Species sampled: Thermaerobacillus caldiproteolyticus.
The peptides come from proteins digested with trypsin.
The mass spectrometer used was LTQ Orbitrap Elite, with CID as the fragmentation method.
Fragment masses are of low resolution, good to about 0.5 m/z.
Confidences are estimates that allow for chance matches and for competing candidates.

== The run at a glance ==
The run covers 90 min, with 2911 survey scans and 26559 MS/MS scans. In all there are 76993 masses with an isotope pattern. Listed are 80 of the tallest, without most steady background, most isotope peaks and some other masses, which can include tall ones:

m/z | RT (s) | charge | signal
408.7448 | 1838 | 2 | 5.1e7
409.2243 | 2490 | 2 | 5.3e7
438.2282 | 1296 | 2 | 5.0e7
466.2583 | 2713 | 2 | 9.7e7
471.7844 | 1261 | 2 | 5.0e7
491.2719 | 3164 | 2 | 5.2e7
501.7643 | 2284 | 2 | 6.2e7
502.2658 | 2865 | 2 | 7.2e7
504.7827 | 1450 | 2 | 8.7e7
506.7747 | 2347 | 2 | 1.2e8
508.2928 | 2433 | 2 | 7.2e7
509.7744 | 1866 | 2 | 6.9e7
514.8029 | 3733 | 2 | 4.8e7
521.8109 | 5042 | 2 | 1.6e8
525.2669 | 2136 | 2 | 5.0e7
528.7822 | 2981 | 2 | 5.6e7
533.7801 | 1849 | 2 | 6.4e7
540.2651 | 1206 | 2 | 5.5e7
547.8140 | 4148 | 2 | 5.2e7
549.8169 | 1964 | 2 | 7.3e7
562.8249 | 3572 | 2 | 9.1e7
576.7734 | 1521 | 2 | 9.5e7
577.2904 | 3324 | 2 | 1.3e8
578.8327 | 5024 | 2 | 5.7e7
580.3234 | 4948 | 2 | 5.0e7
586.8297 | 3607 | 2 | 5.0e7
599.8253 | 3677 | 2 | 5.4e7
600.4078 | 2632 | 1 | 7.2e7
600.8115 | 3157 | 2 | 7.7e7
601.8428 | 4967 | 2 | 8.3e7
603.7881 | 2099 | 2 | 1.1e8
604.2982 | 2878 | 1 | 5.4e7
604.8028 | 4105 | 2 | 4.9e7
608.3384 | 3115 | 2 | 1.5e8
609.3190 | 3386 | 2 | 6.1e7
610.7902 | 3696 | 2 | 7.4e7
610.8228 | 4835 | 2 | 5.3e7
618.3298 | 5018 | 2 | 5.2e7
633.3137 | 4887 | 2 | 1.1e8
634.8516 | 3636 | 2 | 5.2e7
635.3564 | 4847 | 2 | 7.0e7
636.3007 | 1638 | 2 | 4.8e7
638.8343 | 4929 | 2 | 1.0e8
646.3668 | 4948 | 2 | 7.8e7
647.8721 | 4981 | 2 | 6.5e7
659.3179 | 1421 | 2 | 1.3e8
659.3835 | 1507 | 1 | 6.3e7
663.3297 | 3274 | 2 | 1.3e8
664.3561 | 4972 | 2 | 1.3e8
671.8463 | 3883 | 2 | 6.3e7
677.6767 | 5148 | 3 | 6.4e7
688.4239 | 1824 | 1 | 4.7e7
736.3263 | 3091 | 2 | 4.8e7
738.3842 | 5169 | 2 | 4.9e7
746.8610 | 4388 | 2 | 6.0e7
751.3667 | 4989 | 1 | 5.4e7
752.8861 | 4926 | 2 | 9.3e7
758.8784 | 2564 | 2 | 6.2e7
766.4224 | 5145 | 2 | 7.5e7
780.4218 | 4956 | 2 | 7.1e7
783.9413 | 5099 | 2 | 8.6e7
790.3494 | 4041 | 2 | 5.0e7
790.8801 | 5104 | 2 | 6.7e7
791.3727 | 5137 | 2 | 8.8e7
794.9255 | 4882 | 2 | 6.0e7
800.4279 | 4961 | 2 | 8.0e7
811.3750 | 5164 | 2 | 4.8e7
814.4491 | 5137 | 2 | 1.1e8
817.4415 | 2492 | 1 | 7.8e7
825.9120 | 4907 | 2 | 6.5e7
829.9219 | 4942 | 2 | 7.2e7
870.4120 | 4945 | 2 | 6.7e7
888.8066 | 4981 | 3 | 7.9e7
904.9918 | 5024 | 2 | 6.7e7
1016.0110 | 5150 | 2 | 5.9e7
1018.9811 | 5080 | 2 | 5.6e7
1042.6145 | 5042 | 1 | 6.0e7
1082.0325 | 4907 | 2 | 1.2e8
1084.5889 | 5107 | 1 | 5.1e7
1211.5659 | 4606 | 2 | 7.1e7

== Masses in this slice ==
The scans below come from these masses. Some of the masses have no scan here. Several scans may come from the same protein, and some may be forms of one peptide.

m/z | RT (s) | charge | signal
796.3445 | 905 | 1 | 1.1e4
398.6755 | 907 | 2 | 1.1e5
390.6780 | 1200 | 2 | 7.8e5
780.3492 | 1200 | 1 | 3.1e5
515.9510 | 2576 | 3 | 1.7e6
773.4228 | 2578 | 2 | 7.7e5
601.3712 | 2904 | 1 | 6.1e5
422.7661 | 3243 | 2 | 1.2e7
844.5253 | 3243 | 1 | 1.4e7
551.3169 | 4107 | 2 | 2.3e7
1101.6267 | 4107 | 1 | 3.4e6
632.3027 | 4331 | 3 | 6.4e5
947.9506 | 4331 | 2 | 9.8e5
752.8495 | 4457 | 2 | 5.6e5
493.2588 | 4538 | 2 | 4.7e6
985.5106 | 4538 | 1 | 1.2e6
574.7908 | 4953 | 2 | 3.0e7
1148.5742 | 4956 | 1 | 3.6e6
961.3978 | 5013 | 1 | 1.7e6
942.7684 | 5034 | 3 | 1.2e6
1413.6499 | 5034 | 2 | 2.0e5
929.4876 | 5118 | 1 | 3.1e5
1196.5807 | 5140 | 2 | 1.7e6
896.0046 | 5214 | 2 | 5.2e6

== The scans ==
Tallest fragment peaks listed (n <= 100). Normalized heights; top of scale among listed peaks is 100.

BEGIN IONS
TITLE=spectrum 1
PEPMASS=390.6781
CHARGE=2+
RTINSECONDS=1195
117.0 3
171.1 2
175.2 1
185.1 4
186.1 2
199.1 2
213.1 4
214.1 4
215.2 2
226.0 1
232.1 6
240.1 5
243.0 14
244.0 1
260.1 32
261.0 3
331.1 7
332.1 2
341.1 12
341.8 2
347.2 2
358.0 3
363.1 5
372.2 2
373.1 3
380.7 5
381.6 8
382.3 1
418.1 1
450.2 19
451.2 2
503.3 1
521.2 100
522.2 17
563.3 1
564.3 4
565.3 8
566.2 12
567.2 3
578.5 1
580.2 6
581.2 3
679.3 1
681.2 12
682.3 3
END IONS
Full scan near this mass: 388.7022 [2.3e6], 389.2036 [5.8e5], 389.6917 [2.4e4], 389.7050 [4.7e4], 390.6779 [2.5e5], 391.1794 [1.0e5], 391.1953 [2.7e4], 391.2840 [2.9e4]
Suggested sequence: VC[Carbamidomethyl]ASGMR
How sure: 98%
Source protein: acetyl-CoA C-acetyltransferase (HNR31_001210, A0A7V9Z5R7, Thermaerobacillus caldiproteolyticus)
Explained peaks: y5+ (521.2), b2+ (260.1), y4+ (450.2), y5+ isotope (522.2), b2-NH3+ (243.0), y6+ (681.2), y6++ (341.1), precursor-H2O++ (381.6), b3+ (331.1), a2+ (232.1), y3+ (363.1), y6+ isotope (682.3), y4+ isotope (451.2), b4+ (418.1)

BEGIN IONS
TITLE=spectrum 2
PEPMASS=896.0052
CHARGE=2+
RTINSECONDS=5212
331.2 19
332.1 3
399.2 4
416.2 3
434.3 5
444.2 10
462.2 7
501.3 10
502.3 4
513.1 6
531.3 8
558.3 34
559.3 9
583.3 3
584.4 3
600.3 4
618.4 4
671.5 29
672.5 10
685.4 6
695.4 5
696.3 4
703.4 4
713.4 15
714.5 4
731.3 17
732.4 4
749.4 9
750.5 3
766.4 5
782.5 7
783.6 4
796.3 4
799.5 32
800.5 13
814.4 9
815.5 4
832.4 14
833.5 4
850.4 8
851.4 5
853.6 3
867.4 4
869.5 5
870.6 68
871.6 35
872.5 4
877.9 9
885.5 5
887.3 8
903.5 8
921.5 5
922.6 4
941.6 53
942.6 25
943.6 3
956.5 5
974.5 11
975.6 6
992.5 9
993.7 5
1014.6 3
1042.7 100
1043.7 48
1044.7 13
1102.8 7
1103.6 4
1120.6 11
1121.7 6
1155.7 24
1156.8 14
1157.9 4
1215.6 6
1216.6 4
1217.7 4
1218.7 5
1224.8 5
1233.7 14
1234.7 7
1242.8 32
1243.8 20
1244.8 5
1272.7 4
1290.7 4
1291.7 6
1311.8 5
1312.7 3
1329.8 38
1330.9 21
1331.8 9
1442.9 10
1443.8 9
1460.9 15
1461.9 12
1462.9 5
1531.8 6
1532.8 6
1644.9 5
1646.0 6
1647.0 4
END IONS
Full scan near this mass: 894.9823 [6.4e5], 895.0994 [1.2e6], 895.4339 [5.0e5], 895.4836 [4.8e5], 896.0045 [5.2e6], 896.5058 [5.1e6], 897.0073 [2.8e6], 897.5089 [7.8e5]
Suggested sequence: FGGSLSSLTAAQLGGIAIK
How sure: 99%
Source protein: acetyl-CoA C-acetyltransferase (HNR31_001210, A0A7V9Z5R7, Thermaerobacillus caldiproteolyticus)
Explained peaks: y11+ (1042.7), y9+ (870.6), y10+ (941.6), y11+ isotope (1043.7), y14+ (1329.8), y9+ isotope (871.6), y6+ (558.3), y8+ (799.5), y13+ (1242.8), y7+ (671.5), y10+ isotope (942.6), y12+ (1155.7), y14+ isotope (1330.9), y13+ isotope (1243.8), b4-H2O+ or y3+ (331.2), b8-H2O+ (731.3), b16+ (1460.9), b9-H2O+ (832.4), b13+ (1233.7), y12+ isotope (1156.8), y8+ isotope (800.5), b16+ isotope (1461.9), b12+ (1120.6), b11-H2O+ (974.5), y5+ (501.3), y15+ (1442.9), b5-H2O+ (444.2), y7+ isotope (672.5), b11+ (992.5), y6+ isotope (559.3), b8+ (749.4), y15+ isotope (1443.8), b9+ (850.4), b6-H2O+ (531.3), b10-H2O+ (903.5), y8-NH3+ (782.5), b13+ isotope (1234.7), b5+ (462.2), b17+ isotope (1532.8), b18+ isotope (1646.0), b13-H2O+ (1215.6), b12+ isotope (1121.7), b11-H2O+ isotope (975.6), b17+ (1531.8), y14-H2O+ (1311.8), b18+ (1644.9), y13-H2O+ (1224.8), b9+ isotope (851.4), b10+ (921.5), a5+ (434.3), b14+ (1290.7), b9-H2O+ isotope (833.5), y8-NH3+ isotope (783.6), y5+ isotope (502.3), b7-H2O+ (618.4), b14-H2O+ (1272.7), y9-NH3+ (853.6), b8+ isotope (750.5)

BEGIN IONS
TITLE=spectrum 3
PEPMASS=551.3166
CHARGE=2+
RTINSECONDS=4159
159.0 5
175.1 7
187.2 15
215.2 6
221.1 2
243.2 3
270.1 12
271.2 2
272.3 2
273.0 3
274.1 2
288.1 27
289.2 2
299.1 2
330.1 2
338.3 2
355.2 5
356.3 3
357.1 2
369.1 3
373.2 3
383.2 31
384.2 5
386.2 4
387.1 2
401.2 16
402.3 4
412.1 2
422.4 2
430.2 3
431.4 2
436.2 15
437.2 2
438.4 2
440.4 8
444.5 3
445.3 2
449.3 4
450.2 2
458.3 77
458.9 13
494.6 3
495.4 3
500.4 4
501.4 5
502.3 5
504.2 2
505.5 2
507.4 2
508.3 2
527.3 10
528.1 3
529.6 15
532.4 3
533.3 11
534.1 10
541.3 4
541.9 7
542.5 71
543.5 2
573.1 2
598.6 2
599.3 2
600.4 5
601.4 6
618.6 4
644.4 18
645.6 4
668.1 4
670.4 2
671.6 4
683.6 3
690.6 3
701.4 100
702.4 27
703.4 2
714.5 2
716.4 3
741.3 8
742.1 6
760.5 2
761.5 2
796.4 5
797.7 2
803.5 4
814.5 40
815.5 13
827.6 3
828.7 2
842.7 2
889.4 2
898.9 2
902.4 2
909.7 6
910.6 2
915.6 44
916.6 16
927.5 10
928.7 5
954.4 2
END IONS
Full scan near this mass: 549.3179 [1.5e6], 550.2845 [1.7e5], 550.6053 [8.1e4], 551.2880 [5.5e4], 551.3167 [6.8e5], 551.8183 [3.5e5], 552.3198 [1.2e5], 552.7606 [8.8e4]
Suggested sequence: SVTLGDQIIR
How sure: 99%
Source protein: acetyl-CoA C-acetyltransferase (HNR31_001210, A0A7V9Z5R7, Thermaerobacillus caldiproteolyticus)
Explained peaks: y6+ (701.4), b5+ (458.3), precursor-H2O++ (542.5), y8+ (915.6), y7+ (814.5), b4-H2O+ or y3-H2O+ (383.2), y6+ isotope (702.4), b3+ or y2+ (288.1), y5+ (644.4), b4+ or y3+ (401.2), y8+ isotope (916.6), b2+ (187.2), y7+ isotope (815.5), b3-H2O+ (270.1), b9+ (927.5), y1+ (175.1), b9+ isotope (928.7), a2+ (159.0), a5+ (430.2)

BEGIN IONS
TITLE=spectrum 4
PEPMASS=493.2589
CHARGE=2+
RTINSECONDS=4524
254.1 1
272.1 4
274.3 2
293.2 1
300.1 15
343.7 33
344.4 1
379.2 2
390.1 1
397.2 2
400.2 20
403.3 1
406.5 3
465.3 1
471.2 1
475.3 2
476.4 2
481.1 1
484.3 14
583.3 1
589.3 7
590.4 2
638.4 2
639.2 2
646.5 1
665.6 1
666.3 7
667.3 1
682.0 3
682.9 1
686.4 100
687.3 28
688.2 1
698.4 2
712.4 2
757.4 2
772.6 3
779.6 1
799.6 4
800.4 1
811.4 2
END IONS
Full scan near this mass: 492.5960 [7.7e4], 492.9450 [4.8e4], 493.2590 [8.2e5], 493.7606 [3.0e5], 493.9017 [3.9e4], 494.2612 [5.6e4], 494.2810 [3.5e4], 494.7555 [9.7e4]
Suggested sequence: ADIPWEVR
How sure: 99%
Source protein: acetyl-CoA C-acetyltransferase (HNR31_001210, A0A7V9Z5R7, Thermaerobacillus caldiproteolyticus)
Explained peaks: y5+ (686.4), y5++ (343.7), y5+ isotope (687.3), y6++ (400.2), b3+ (300.1), precursor-H2O++ (484.3), y4+ (589.3), a3+ (272.1), y6+ (799.6), y2+ (274.3), b7+ (811.4), b4-H2O+ (379.2), y4+ isotope (590.4), y6+ isotope (800.4)

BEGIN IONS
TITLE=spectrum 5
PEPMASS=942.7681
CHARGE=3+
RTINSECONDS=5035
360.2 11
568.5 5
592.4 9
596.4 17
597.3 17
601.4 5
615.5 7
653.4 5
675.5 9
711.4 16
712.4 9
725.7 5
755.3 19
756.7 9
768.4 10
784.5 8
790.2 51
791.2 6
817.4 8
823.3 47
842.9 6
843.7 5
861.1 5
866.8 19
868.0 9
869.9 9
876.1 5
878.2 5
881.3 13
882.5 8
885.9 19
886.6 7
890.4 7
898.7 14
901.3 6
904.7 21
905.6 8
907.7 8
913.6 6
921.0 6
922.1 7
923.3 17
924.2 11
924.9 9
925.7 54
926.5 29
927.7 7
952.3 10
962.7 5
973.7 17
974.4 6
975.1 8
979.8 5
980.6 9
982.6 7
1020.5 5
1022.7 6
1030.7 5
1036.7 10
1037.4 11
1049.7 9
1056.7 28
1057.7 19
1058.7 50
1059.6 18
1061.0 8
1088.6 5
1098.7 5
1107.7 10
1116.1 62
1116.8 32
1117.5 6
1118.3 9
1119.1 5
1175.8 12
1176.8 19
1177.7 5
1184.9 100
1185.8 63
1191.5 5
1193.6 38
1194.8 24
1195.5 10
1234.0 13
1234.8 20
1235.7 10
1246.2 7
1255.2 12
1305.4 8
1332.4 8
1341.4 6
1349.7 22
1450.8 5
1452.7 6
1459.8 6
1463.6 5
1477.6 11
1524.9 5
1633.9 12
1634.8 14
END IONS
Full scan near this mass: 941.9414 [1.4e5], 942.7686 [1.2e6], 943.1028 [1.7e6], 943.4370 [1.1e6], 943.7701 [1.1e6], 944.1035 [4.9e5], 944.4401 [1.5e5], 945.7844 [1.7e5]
Suggested sequence: DLMVHDGLTC[Carbamidomethyl]SFTGVHMGIYGSETAK
How sure: 99%
Source protein: acetyl-CoA C-acetyltransferase (HNR31_001210, A0A7V9Z5R7, Thermaerobacillus caldiproteolyticus)
Explained peaks: y22++ (1184.9), y21++ (1116.1), y9+ (925.7), y22+++ (790.2), y20++ (1058.7), y23+++ (823.3), y11+ (1193.6), y9+ isotope (926.5), y10+ (1056.7), y13+ (1349.7), y25+++ (904.7), y7+ (755.3), b16++ (885.9), y10+ isotope (1057.7), y17++ (923.3), y11++ (597.3), y18++ (973.7), b5+ (596.4), b6+ (711.4), b15+ isotope (1634.8), b8+ (881.3), y23++ (1234.0), b15+ (1633.9), y22-H2O++ or y11-H2O+ (1175.8), b3+ (360.2), b13+ (1477.6), b19++ (1036.7), b7+ (768.4), b6+ isotope (712.4), y6+ (592.4), y13++ (675.5), b20++ (1118.3), y20-H2O++ (1049.7), b8+ isotope (882.5), b24++ (1305.4), b9+ (982.6), b13-H2O+ (1459.8), y14+ (1450.8)

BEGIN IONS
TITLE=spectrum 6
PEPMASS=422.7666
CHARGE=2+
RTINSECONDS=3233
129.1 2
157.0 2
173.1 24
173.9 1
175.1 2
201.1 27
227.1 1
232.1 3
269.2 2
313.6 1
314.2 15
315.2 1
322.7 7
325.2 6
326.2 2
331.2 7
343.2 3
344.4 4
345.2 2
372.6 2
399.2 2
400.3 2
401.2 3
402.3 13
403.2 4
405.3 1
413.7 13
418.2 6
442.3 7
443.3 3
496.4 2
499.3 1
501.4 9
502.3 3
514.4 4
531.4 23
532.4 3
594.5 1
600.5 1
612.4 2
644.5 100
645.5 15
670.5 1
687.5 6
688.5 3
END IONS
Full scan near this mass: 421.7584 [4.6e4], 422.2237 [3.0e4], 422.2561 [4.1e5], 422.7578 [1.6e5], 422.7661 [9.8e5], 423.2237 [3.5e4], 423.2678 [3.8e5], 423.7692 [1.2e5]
Suggested sequence: TVILSGVR
How sure: 99%
Source protein: acetyl-CoA C-acetyltransferase (HNR31_001210, A0A7V9Z5R7, Thermaerobacillus caldiproteolyticus)
Explained peaks: y6+ (644.5), b2+ (201.1), a2+ (173.1), y5+ (531.4), b3+ (314.2), y6+ isotope (645.5), precursor-H2O++ (413.7), y3+ (331.2), y6++ (322.7), y4+ (418.2), y4-NH3+ (401.2), y5+ isotope (532.4), y1+ (175.1), b7+ (670.5)

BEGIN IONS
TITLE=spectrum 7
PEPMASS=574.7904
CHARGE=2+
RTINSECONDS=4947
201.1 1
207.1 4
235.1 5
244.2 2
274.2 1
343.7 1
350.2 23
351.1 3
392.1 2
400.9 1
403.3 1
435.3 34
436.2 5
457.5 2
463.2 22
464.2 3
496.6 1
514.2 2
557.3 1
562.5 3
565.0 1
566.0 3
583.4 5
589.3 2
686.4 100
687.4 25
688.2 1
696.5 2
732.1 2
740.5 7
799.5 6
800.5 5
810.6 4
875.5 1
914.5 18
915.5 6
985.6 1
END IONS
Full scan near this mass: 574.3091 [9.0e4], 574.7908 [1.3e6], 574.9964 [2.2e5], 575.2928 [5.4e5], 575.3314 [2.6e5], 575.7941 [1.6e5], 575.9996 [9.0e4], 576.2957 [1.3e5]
Against scan 4, this peptide measures about 163.06 Da heavier. Recurring here: that scan's y2+, y4+, y5+ and y6+. Shifted by that mass: that scan's b3+ to 463.2 (b4+ here).
Suggested sequence: YADIPWEVR
How sure: 99%
Source protein: acetyl-CoA C-acetyltransferase (HNR31_001210, A0A7V9Z5R7, Thermaerobacillus caldiproteolyticus)
Explained peaks: y5+ (686.4), a4+ (435.3), y5+ isotope (687.4), b3+ (350.2), b4+ (463.2), y7+ (914.5), y7+ isotope (915.5), y6+ (799.5), b2+ (235.1), a2+ (207.1), b4+ isotope (464.2), b3+ isotope (351.1), precursor-H2O++ (566.0), y4+ (589.3), y2+ (274.2), y3+ (403.3)

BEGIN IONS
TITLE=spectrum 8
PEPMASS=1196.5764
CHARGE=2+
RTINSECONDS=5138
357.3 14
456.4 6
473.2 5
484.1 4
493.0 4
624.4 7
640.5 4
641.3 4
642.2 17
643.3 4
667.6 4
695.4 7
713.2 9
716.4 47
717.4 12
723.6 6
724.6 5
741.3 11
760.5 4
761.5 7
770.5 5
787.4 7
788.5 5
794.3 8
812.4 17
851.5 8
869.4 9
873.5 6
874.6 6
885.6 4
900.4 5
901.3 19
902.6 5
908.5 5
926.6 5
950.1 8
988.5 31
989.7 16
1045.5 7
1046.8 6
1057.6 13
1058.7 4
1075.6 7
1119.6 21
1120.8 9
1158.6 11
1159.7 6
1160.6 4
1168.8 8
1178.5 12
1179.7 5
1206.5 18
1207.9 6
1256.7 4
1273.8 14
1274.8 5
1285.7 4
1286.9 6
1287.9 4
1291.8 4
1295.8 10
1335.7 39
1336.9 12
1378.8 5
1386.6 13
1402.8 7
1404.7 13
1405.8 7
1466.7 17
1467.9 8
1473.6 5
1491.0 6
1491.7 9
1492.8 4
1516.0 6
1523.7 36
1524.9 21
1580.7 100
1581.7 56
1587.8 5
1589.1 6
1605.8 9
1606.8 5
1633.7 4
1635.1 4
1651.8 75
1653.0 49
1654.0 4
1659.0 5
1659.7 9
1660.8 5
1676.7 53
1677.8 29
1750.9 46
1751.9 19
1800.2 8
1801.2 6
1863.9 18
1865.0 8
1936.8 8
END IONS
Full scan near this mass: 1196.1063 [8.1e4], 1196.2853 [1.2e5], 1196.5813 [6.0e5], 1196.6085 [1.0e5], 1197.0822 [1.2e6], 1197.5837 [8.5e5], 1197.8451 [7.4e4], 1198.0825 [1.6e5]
Suggested sequence: AGDGEVIVAGGMESMSNAPYVLPK
How sure: 99%
Source protein: acetyl-CoA C-acetyltransferase (HNR31_001210, A0A7V9Z5R7, Thermaerobacillus caldiproteolyticus)
Explained peaks: y15+ (1580.7), y16+ (1651.8), y15+ isotope (1581.7), b18+ (1676.7), y6+ (716.4), y17+ (1750.9), y12+ (1335.7), y14+ (1523.7), y9+ (988.5), b18+ isotope (1677.8), y14+ isotope (1524.9), y10+ (1119.6), y17+ isotope (1751.9), y8+ (901.3), y11+ (1206.5), y18+ (1863.9), y13+ (1466.7), b7+ (642.2), b9+ (812.4), y9+ isotope (989.7), y3+ (357.3), b15-H2O+ (1386.6), b12+ (1057.6), b15+ (1404.7), y6+ isotope (717.4), b8+ (741.3), a13+ (1158.6), b17+ (1605.8), y10+ isotope (1120.8), b16+ (1491.7), b18-NH3+ (1659.7), b10+ (869.4), y18+ isotope (1865.0), b10-H2O+ (851.5), b9-H2O+ (794.3), b20+ (1936.8), b7-H2O+ (624.4), y7+ (787.4), b15+ isotope (1405.8), y4+ (456.4), b18-NH3+ isotope (1660.8), b11+ (926.6), b11-H2O+ (908.5), b16-H2O+ (1473.6), b17-H2O+ (1587.8), b17+ isotope (1606.8), y7+ isotope (788.5), y16-H2O+ (1633.7), b12+ isotope (1058.7), b16+ isotope (1492.8), b7+ isotope (643.3)

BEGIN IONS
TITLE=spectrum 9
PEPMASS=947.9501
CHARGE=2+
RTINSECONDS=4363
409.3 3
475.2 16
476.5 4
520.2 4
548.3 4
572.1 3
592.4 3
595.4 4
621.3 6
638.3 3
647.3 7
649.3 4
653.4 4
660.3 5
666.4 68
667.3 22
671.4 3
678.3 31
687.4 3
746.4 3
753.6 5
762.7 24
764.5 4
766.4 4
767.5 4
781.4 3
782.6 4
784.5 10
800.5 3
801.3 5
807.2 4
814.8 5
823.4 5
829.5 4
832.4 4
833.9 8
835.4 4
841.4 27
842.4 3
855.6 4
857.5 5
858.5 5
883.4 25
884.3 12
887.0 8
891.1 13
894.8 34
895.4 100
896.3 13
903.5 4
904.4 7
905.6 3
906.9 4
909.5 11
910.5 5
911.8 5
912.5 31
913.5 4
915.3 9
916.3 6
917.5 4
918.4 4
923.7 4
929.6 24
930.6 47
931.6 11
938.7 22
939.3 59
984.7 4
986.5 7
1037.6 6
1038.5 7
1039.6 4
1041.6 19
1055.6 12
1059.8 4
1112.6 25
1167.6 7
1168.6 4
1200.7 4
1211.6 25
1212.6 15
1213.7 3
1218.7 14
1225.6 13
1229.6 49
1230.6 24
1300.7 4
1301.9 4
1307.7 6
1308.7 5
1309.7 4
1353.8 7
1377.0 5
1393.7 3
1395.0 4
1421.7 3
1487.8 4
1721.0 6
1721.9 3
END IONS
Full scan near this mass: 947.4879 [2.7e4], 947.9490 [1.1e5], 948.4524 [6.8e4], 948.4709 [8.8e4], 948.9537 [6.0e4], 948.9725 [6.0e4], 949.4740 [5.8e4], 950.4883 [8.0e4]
Suggested sequence: ELEISREEQDAWAYR
How sure: 99%
Source protein: acetyl-CoA C-acetyltransferase (HNR31_001210, A0A7V9Z5R7, Thermaerobacillus caldiproteolyticus)
Explained peaks: y5+ (666.4), precursor-H2O++ (939.3), b10+ (1229.6), y14++ (883.4), b10-H2O+ (1211.6), b10+ isotope (1230.6), y12++ (762.7), y5+ isotope (667.3), b10-H2O+ isotope (1212.6), y7+ (909.5), y9+ (1167.6), y8+ (1038.5), b8+ (986.5), y7+ isotope (910.5), b7+ (857.5), y8+ isotope (1039.6), y9+ isotope (1168.6), y4+ (595.4), y5-NH3+ (649.3), b11+ (1300.7), y3+ (409.3), y6+ (781.4)

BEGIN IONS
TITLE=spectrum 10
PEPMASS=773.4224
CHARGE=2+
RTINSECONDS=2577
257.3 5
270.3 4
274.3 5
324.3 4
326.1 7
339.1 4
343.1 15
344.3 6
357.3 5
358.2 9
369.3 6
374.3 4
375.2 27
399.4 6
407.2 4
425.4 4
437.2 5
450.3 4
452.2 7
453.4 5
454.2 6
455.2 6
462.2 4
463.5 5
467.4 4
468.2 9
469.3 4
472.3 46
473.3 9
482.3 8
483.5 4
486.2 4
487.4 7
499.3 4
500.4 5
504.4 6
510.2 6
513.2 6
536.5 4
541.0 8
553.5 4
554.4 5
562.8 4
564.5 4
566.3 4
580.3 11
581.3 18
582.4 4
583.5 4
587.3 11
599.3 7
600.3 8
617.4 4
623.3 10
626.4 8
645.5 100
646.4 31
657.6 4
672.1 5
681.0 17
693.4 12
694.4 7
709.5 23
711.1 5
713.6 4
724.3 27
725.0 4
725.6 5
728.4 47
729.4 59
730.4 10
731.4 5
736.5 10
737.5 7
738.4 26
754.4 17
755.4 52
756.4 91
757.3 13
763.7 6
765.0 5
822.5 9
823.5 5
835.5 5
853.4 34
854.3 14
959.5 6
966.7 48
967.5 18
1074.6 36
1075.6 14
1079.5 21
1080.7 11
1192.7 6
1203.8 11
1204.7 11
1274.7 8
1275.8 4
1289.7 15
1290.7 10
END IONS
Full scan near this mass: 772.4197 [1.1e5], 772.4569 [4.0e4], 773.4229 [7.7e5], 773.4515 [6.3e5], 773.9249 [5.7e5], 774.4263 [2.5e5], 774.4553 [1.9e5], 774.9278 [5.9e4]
Suggested sequence: KGAPLLIEHDEAPR
How sure: 99%
Source protein: acetyl-CoA C-acetyltransferase (HNR31_001210, A0A7V9Z5R7, Thermaerobacillus caldiproteolyticus)
Explained peaks: y11++ (645.5), y8+ (966.7), y4+ (472.3), b10+ (1074.6), y7+ (853.4), y6+ (724.3), y13++ (709.5), y9+ (1079.5), y8+ isotope (967.5), y12++ (681.0), y3+ (343.1), y11+ (1289.7), b10+ isotope (1075.6), y7+ isotope (854.3), b7+ (693.4), b6+ (580.3), y9+ isotope (1080.7), y5+ (587.3), y11+ isotope (1290.7), y4+ isotope (473.3), b8+ (822.5), b12+ (1274.7), b9+ (959.5), y4-H2O+ (454.2), y10+ (1192.7), b8+ isotope (823.5), b5+ (467.4), b12+ isotope (1275.8), b5-NH3+ (450.3)

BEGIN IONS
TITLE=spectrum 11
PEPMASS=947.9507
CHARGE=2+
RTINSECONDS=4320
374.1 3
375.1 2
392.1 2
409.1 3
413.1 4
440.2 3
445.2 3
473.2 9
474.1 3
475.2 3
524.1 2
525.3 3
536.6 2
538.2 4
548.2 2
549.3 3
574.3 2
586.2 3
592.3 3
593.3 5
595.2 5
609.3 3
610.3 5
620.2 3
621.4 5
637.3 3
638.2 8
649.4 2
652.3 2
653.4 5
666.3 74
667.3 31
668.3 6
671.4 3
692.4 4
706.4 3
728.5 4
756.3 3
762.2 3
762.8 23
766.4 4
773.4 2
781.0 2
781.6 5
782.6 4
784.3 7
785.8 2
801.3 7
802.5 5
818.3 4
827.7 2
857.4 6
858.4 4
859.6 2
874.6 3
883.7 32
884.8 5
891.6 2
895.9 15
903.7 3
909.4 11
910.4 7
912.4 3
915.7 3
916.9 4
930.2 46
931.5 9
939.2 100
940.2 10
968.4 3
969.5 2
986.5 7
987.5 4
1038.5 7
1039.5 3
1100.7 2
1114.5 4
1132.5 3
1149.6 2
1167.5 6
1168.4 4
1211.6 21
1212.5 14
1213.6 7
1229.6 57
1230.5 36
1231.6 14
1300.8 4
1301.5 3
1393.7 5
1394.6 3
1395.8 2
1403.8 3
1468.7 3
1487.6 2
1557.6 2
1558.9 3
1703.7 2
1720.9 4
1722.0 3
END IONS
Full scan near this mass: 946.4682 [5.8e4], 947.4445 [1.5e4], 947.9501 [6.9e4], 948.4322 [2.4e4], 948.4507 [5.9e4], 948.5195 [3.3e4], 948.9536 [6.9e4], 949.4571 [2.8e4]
The same precursor as scan 9. The peaks in common include scan 9's b8+, b10+, y5+, y7+, y8+, y9+, y12++ and y14++.
Suggested sequence: ELEISREEQDAWAYR
How sure: 99%
Source protein: acetyl-CoA C-acetyltransferase (HNR31_001210, A0A7V9Z5R7, Thermaerobacillus caldiproteolyticus)
Explained peaks: precursor-H2O++ (939.2), y5+ (666.3), b10+ (1229.6), b10+ isotope (1230.5), y14++ (883.7), y5+ isotope (667.3), y12++ (762.8), b10-H2O+ (1211.6), y7+ (909.4), b8+ (986.5), y7+ isotope (910.4), y8+ (1038.5), b7+ (857.4), y9+ (1167.5), y11-NH3+ (1393.7), b6+ (728.5), b9+ (1114.5), y9+ isotope (1168.4), b8+ isotope (987.5), b7+ isotope (858.4), y8+ isotope (1039.5), b8-H2O+ (968.4), b12-H2O+ (1468.7), y11-NH3+ isotope (1394.6), b13+ (1557.6), b14-NH3+ (1703.7), y5-NH3+ (649.4)

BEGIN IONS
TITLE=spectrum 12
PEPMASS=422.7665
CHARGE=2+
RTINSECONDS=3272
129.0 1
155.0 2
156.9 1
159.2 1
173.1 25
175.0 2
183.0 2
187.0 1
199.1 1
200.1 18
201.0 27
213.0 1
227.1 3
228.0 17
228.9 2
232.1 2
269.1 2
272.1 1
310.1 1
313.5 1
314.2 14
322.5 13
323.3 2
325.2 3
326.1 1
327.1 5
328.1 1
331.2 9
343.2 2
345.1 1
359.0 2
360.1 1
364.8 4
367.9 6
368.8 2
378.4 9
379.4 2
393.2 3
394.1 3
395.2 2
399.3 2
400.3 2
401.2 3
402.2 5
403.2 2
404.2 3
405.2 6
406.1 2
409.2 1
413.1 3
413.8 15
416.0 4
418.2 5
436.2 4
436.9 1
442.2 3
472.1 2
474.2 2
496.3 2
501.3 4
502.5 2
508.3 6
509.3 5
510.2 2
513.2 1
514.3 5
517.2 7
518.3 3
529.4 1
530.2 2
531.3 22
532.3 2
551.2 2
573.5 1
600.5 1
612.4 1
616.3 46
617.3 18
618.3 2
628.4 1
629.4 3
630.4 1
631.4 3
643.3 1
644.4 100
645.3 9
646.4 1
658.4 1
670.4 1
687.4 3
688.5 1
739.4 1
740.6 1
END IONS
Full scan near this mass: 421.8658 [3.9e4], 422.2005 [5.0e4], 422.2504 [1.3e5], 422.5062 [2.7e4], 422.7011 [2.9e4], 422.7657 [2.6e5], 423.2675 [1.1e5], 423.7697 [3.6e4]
The same precursor as scan 6. The peaks in common include scan 6's b2+, b3+, y3+, y4+, y5+ and y6+.
Suggested sequence: TVILSGVR
How sure: 98%
Source protein: acetyl-CoA C-acetyltransferase (HNR31_001210, A0A7V9Z5R7, Thermaerobacillus caldiproteolyticus)
Explained peaks: y6+ (644.4), b2+ (201.0), a2+ (173.1), y5+ (531.3), precursor-H2O++ (413.8), b3+ (314.2), y3+ (331.2), y6+ isotope (645.3), y4+ (418.2), y4-NH3+ (401.2), a4+ (399.3), y5+ isotope (532.3)

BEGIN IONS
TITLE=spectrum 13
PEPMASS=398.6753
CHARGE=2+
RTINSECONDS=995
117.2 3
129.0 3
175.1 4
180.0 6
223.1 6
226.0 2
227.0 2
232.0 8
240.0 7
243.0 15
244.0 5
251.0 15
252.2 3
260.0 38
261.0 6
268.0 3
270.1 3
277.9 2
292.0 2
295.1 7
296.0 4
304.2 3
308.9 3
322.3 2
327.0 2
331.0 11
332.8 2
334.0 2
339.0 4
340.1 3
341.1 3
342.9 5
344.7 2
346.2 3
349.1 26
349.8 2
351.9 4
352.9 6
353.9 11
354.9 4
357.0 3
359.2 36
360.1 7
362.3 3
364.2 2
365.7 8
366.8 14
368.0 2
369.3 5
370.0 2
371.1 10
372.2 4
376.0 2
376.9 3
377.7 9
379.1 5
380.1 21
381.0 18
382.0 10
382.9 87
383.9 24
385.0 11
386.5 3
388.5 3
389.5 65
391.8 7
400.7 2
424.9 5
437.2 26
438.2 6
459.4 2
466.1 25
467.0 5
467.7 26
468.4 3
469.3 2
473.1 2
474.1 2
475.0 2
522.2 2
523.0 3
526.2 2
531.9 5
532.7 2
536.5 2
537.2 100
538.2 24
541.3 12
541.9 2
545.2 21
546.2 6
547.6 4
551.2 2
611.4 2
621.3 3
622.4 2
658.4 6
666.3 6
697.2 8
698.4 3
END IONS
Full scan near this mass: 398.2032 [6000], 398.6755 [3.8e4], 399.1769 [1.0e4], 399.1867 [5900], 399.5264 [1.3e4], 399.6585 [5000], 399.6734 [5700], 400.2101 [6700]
Against scan 1, the neutral mass is about 15.99 Da heavier. Shared peaks include scan 1's b2+ and b3+. Shifted by that mass, divided by the ion's charge: that scan's y3+ to 379.1, y4+ to 466.1, y5+ to 537.2, y6+ to 697.2, y6++ to 349.1.
Suggested sequence: VC[Carbamidomethyl]ASGM[Oxidation]R
How sure: 99%
Source protein: acetyl-CoA C-acetyltransferase (HNR31_001210, A0A7V9Z5R7, Thermaerobacillus caldiproteolyticus)
Explained peaks: y5+ (537.2), precursor-H2O++ (389.5), b2+ (260.0), y6++ (349.1), y4+ (466.1), y5+ isotope (538.2), b3+ (331.0), a2+ (232.0), y6+ (697.2), y3+ (379.1), y4+ isotope (467.0), y1+ (175.1), y6+ isotope (698.4)

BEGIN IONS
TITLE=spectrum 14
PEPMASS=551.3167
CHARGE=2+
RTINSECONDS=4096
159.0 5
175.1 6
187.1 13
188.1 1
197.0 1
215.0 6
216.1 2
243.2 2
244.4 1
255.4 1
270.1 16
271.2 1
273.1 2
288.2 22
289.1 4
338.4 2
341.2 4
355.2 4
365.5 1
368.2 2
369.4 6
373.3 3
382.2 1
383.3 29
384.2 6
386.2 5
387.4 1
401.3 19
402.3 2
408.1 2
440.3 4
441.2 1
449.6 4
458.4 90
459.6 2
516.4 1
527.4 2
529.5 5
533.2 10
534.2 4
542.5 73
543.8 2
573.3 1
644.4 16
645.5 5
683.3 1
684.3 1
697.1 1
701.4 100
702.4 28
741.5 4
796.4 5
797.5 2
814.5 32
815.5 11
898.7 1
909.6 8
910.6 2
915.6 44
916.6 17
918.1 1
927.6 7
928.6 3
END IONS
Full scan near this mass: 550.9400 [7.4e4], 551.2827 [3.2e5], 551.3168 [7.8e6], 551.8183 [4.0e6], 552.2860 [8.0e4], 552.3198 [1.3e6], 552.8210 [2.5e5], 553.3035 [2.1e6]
Same precursor as scan 3. Recurring here: scan 3's b2+, b9+, y1+, y5+, y6+, y7+ and y8+.
Suggested sequence: SVTLGDQIIR
How sure: 99%
Source protein: acetyl-CoA C-acetyltransferase (HNR31_001210, A0A7V9Z5R7, Thermaerobacillus caldiproteolyticus)
Explained peaks: y6+ (701.4), y8++ or b5+ (458.4), precursor-H2O++ (542.5), y8+ (915.6), y7+ (814.5), b4-H2O+ (383.3), y6+ isotope (702.4), b3+ or y2+ (288.2), b4+ or y3+ (401.3), y8+ isotope (916.6), y5+ (644.4), b3-H2O+ (270.1), b2+ (187.1), y7+ isotope (815.5), b9-H2O+ (909.6), b9+ (927.6), y1+ (175.1), y5+ isotope (645.5), y4+ (529.5), b5-H2O+ (440.3), a4+ (373.3), b9+ isotope (928.6), b9-H2O+ isotope (910.6), b5-H2O+ isotope (441.2), b6+ (573.3)

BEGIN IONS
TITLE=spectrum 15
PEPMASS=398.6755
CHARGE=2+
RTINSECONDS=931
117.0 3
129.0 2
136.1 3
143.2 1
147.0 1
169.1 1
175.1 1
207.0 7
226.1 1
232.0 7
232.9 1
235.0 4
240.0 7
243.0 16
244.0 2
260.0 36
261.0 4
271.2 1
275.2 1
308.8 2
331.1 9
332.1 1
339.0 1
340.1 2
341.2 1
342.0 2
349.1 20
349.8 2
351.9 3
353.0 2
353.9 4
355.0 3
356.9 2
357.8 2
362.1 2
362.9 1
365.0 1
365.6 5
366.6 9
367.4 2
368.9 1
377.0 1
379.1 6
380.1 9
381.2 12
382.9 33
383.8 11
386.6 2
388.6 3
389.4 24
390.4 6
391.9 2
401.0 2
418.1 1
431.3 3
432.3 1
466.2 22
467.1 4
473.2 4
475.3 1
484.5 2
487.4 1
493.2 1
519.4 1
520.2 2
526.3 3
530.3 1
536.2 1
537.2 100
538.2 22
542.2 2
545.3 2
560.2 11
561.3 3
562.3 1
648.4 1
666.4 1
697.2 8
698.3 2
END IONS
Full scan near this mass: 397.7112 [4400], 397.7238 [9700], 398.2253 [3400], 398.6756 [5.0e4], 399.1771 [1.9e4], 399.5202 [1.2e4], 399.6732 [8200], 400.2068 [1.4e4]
Same precursor as scan 13. Shared peaks include scan 13's b2+, b3+, y3+, y4+, y5+, y6+ and y6++.
Suggested sequence: VC[Carbamidomethyl]ASGM[Oxidation]R
How sure: 99%
Source protein: acetyl-CoA C-acetyltransferase (HNR31_001210, A0A7V9Z5R7, Thermaerobacillus caldiproteolyticus)
Explained peaks: y5+ (537.2), b2+ (260.0), precursor-H2O++ (389.4), y4+ (466.2), y5+ isotope (538.2), y6++ (349.1), b2-NH3+ (243.0), b3+ (331.1), y6+ (697.2), a2+ (232.0), y3+ (379.1), y4+ isotope (467.1), y3-NH3+ (362.1), y6+ isotope (698.3)

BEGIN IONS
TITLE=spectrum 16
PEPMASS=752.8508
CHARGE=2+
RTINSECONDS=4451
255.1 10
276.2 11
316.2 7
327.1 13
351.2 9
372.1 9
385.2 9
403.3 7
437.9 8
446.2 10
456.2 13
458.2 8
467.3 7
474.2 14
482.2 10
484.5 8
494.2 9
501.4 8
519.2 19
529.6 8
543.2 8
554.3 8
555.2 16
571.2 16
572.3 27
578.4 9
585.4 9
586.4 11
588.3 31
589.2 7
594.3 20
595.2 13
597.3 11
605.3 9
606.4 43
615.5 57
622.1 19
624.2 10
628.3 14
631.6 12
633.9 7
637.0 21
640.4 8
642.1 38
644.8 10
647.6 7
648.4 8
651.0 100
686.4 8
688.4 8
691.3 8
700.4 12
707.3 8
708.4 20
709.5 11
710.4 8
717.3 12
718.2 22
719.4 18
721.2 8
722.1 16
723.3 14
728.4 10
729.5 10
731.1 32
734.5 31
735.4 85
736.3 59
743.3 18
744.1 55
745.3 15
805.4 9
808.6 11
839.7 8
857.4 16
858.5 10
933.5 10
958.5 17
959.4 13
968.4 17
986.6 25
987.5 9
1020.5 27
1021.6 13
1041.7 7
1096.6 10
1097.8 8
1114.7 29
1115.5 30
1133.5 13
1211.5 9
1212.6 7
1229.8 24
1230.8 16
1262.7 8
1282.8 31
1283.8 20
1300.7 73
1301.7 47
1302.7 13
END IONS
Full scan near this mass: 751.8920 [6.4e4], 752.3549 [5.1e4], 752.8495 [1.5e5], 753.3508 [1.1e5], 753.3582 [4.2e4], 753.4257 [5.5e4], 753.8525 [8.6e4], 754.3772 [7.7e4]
Against scan 9, the neutral mass is about 390.20 Da lighter. Shared peaks include that scan's b7+, b8+, b10+ and b11+. Moved by the same mass, divided by the ion's charge: that scan's y5+ to 276.2 (y2+ here), y7+ to 519.2 (y4+ here), y8+ to 648.4 (y5+ here), y14++ to 688.4 (y11++ here).
Suggested sequence: ELEISREEQDAW
How sure: 99%
Source protein: acetyl-CoA C-acetyltransferase (HNR31_001210, A0A7V9Z5R7, Thermaerobacillus caldiproteolyticus)
Explained peaks: b11++ (651.0), b11+ (1300.7), b10++ (615.5), precursor-H2O++ (744.1), b11+ isotope (1301.7), y9-H2O+ (1115.5), b9+ (1114.7), y8+ (1020.5), b5+ (572.3), b8+ (986.6), b10+ (1229.8), y4+ (519.2), b8-H2O+ (968.4), b10+ isotope (1230.8), b7+ (857.4), y8+ isotope (1021.6), y9+ (1133.5), y2+ (276.2), b9-H2O+ (1096.6), b7+ isotope (858.5), y7+ (933.5), b6+ (728.4), b8+ isotope (987.5), b10-H2O+ (1211.5), y10+ (1262.7), y11++ (688.4), y5+ (648.4), b5-H2O+ (554.3), y7-H2O++ (458.2), b9-H2O+ isotope (1097.8)

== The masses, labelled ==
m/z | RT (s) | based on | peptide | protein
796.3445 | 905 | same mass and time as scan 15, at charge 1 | VC[Carbamidomethyl]ASGM[Oxidation]R | acetyl-CoA C-acetyltransferase (A0A7V9Z5R7)
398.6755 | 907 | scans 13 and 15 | VC[Carbamidomethyl]ASGM[Oxidation]R | acetyl-CoA C-acetyltransferase (A0A7V9Z5R7)
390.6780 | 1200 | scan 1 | VC[Carbamidomethyl]ASGMR | acetyl-CoA C-acetyltransferase (A0A7V9Z5R7)
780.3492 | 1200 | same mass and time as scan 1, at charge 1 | VC[Carbamidomethyl]ASGMR | acetyl-CoA C-acetyltransferase (A0A7V9Z5R7)
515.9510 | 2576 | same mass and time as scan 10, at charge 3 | KGAPLLIEHDEAPR | acetyl-CoA C-acetyltransferase (A0A7V9Z5R7)
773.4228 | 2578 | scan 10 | KGAPLLIEHDEAPR | acetyl-CoA C-acetyltransferase (A0A7V9Z5R7)
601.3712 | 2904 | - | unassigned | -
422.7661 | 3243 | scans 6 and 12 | TVILSGVR | acetyl-CoA C-acetyltransferase (A0A7V9Z5R7)
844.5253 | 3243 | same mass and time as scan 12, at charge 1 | TVILSGVR | acetyl-CoA C-acetyltransferase (A0A7V9Z5R7)
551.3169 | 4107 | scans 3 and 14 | SVTLGDQIIR | acetyl-CoA C-acetyltransferase (A0A7V9Z5R7)
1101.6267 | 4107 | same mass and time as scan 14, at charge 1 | SVTLGDQIIR | acetyl-CoA C-acetyltransferase (A0A7V9Z5R7)
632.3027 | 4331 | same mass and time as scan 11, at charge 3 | ELEISREEQDAWAYR | acetyl-CoA C-acetyltransferase (A0A7V9Z5R7)
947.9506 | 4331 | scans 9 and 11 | ELEISREEQDAWAYR | acetyl-CoA C-acetyltransferase (A0A7V9Z5R7)
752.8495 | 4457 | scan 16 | ELEISREEQDAW | acetyl-CoA C-acetyltransferase (A0A7V9Z5R7)
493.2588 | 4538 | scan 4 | ADIPWEVR | acetyl-CoA C-acetyltransferase (A0A7V9Z5R7)
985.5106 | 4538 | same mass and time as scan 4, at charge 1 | ADIPWEVR | acetyl-CoA C-acetyltransferase (A0A7V9Z5R7)
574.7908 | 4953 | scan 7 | YADIPWEVR | acetyl-CoA C-acetyltransferase (A0A7V9Z5R7)
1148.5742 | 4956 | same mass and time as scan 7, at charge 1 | YADIPWEVR | acetyl-CoA C-acetyltransferase (A0A7V9Z5R7)
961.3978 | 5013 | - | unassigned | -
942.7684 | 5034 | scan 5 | DLMVHDGLTC[Carbamidomethyl]SFTGVHMGIYGSETAK | acetyl-CoA C-acetyltransferase (A0A7V9Z5R7)
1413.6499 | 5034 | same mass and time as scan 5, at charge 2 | DLMVHDGLTC[Carbamidomethyl]SFTGVHMGIYGSETAK | acetyl-CoA C-acetyltransferase (A0A7V9Z5R7)
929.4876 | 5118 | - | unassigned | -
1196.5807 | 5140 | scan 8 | AGDGEVIVAGGMESMSNAPYVLPK | acetyl-CoA C-acetyltransferase (A0A7V9Z5R7)
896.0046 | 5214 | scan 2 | FGGSLSSLTAAQLGGIAIK | acetyl-CoA C-acetyltransferase (A0A7V9Z5R7)

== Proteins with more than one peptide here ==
- Scans 1, 2, 3, 4, 5, 6, 7, 8, 9, 10, 11, 12, 13, 14, 15 and 16: 11 peptides of acetyl-CoA C-acetyltransferase (HNR31_001210, A0A7V9Z5R7, Thermaerobacillus caldiproteolyticus). These scans cover residues 4-11, 17-35, 72-80, 87-127, 141-181 and 208-221 of its 393 residues.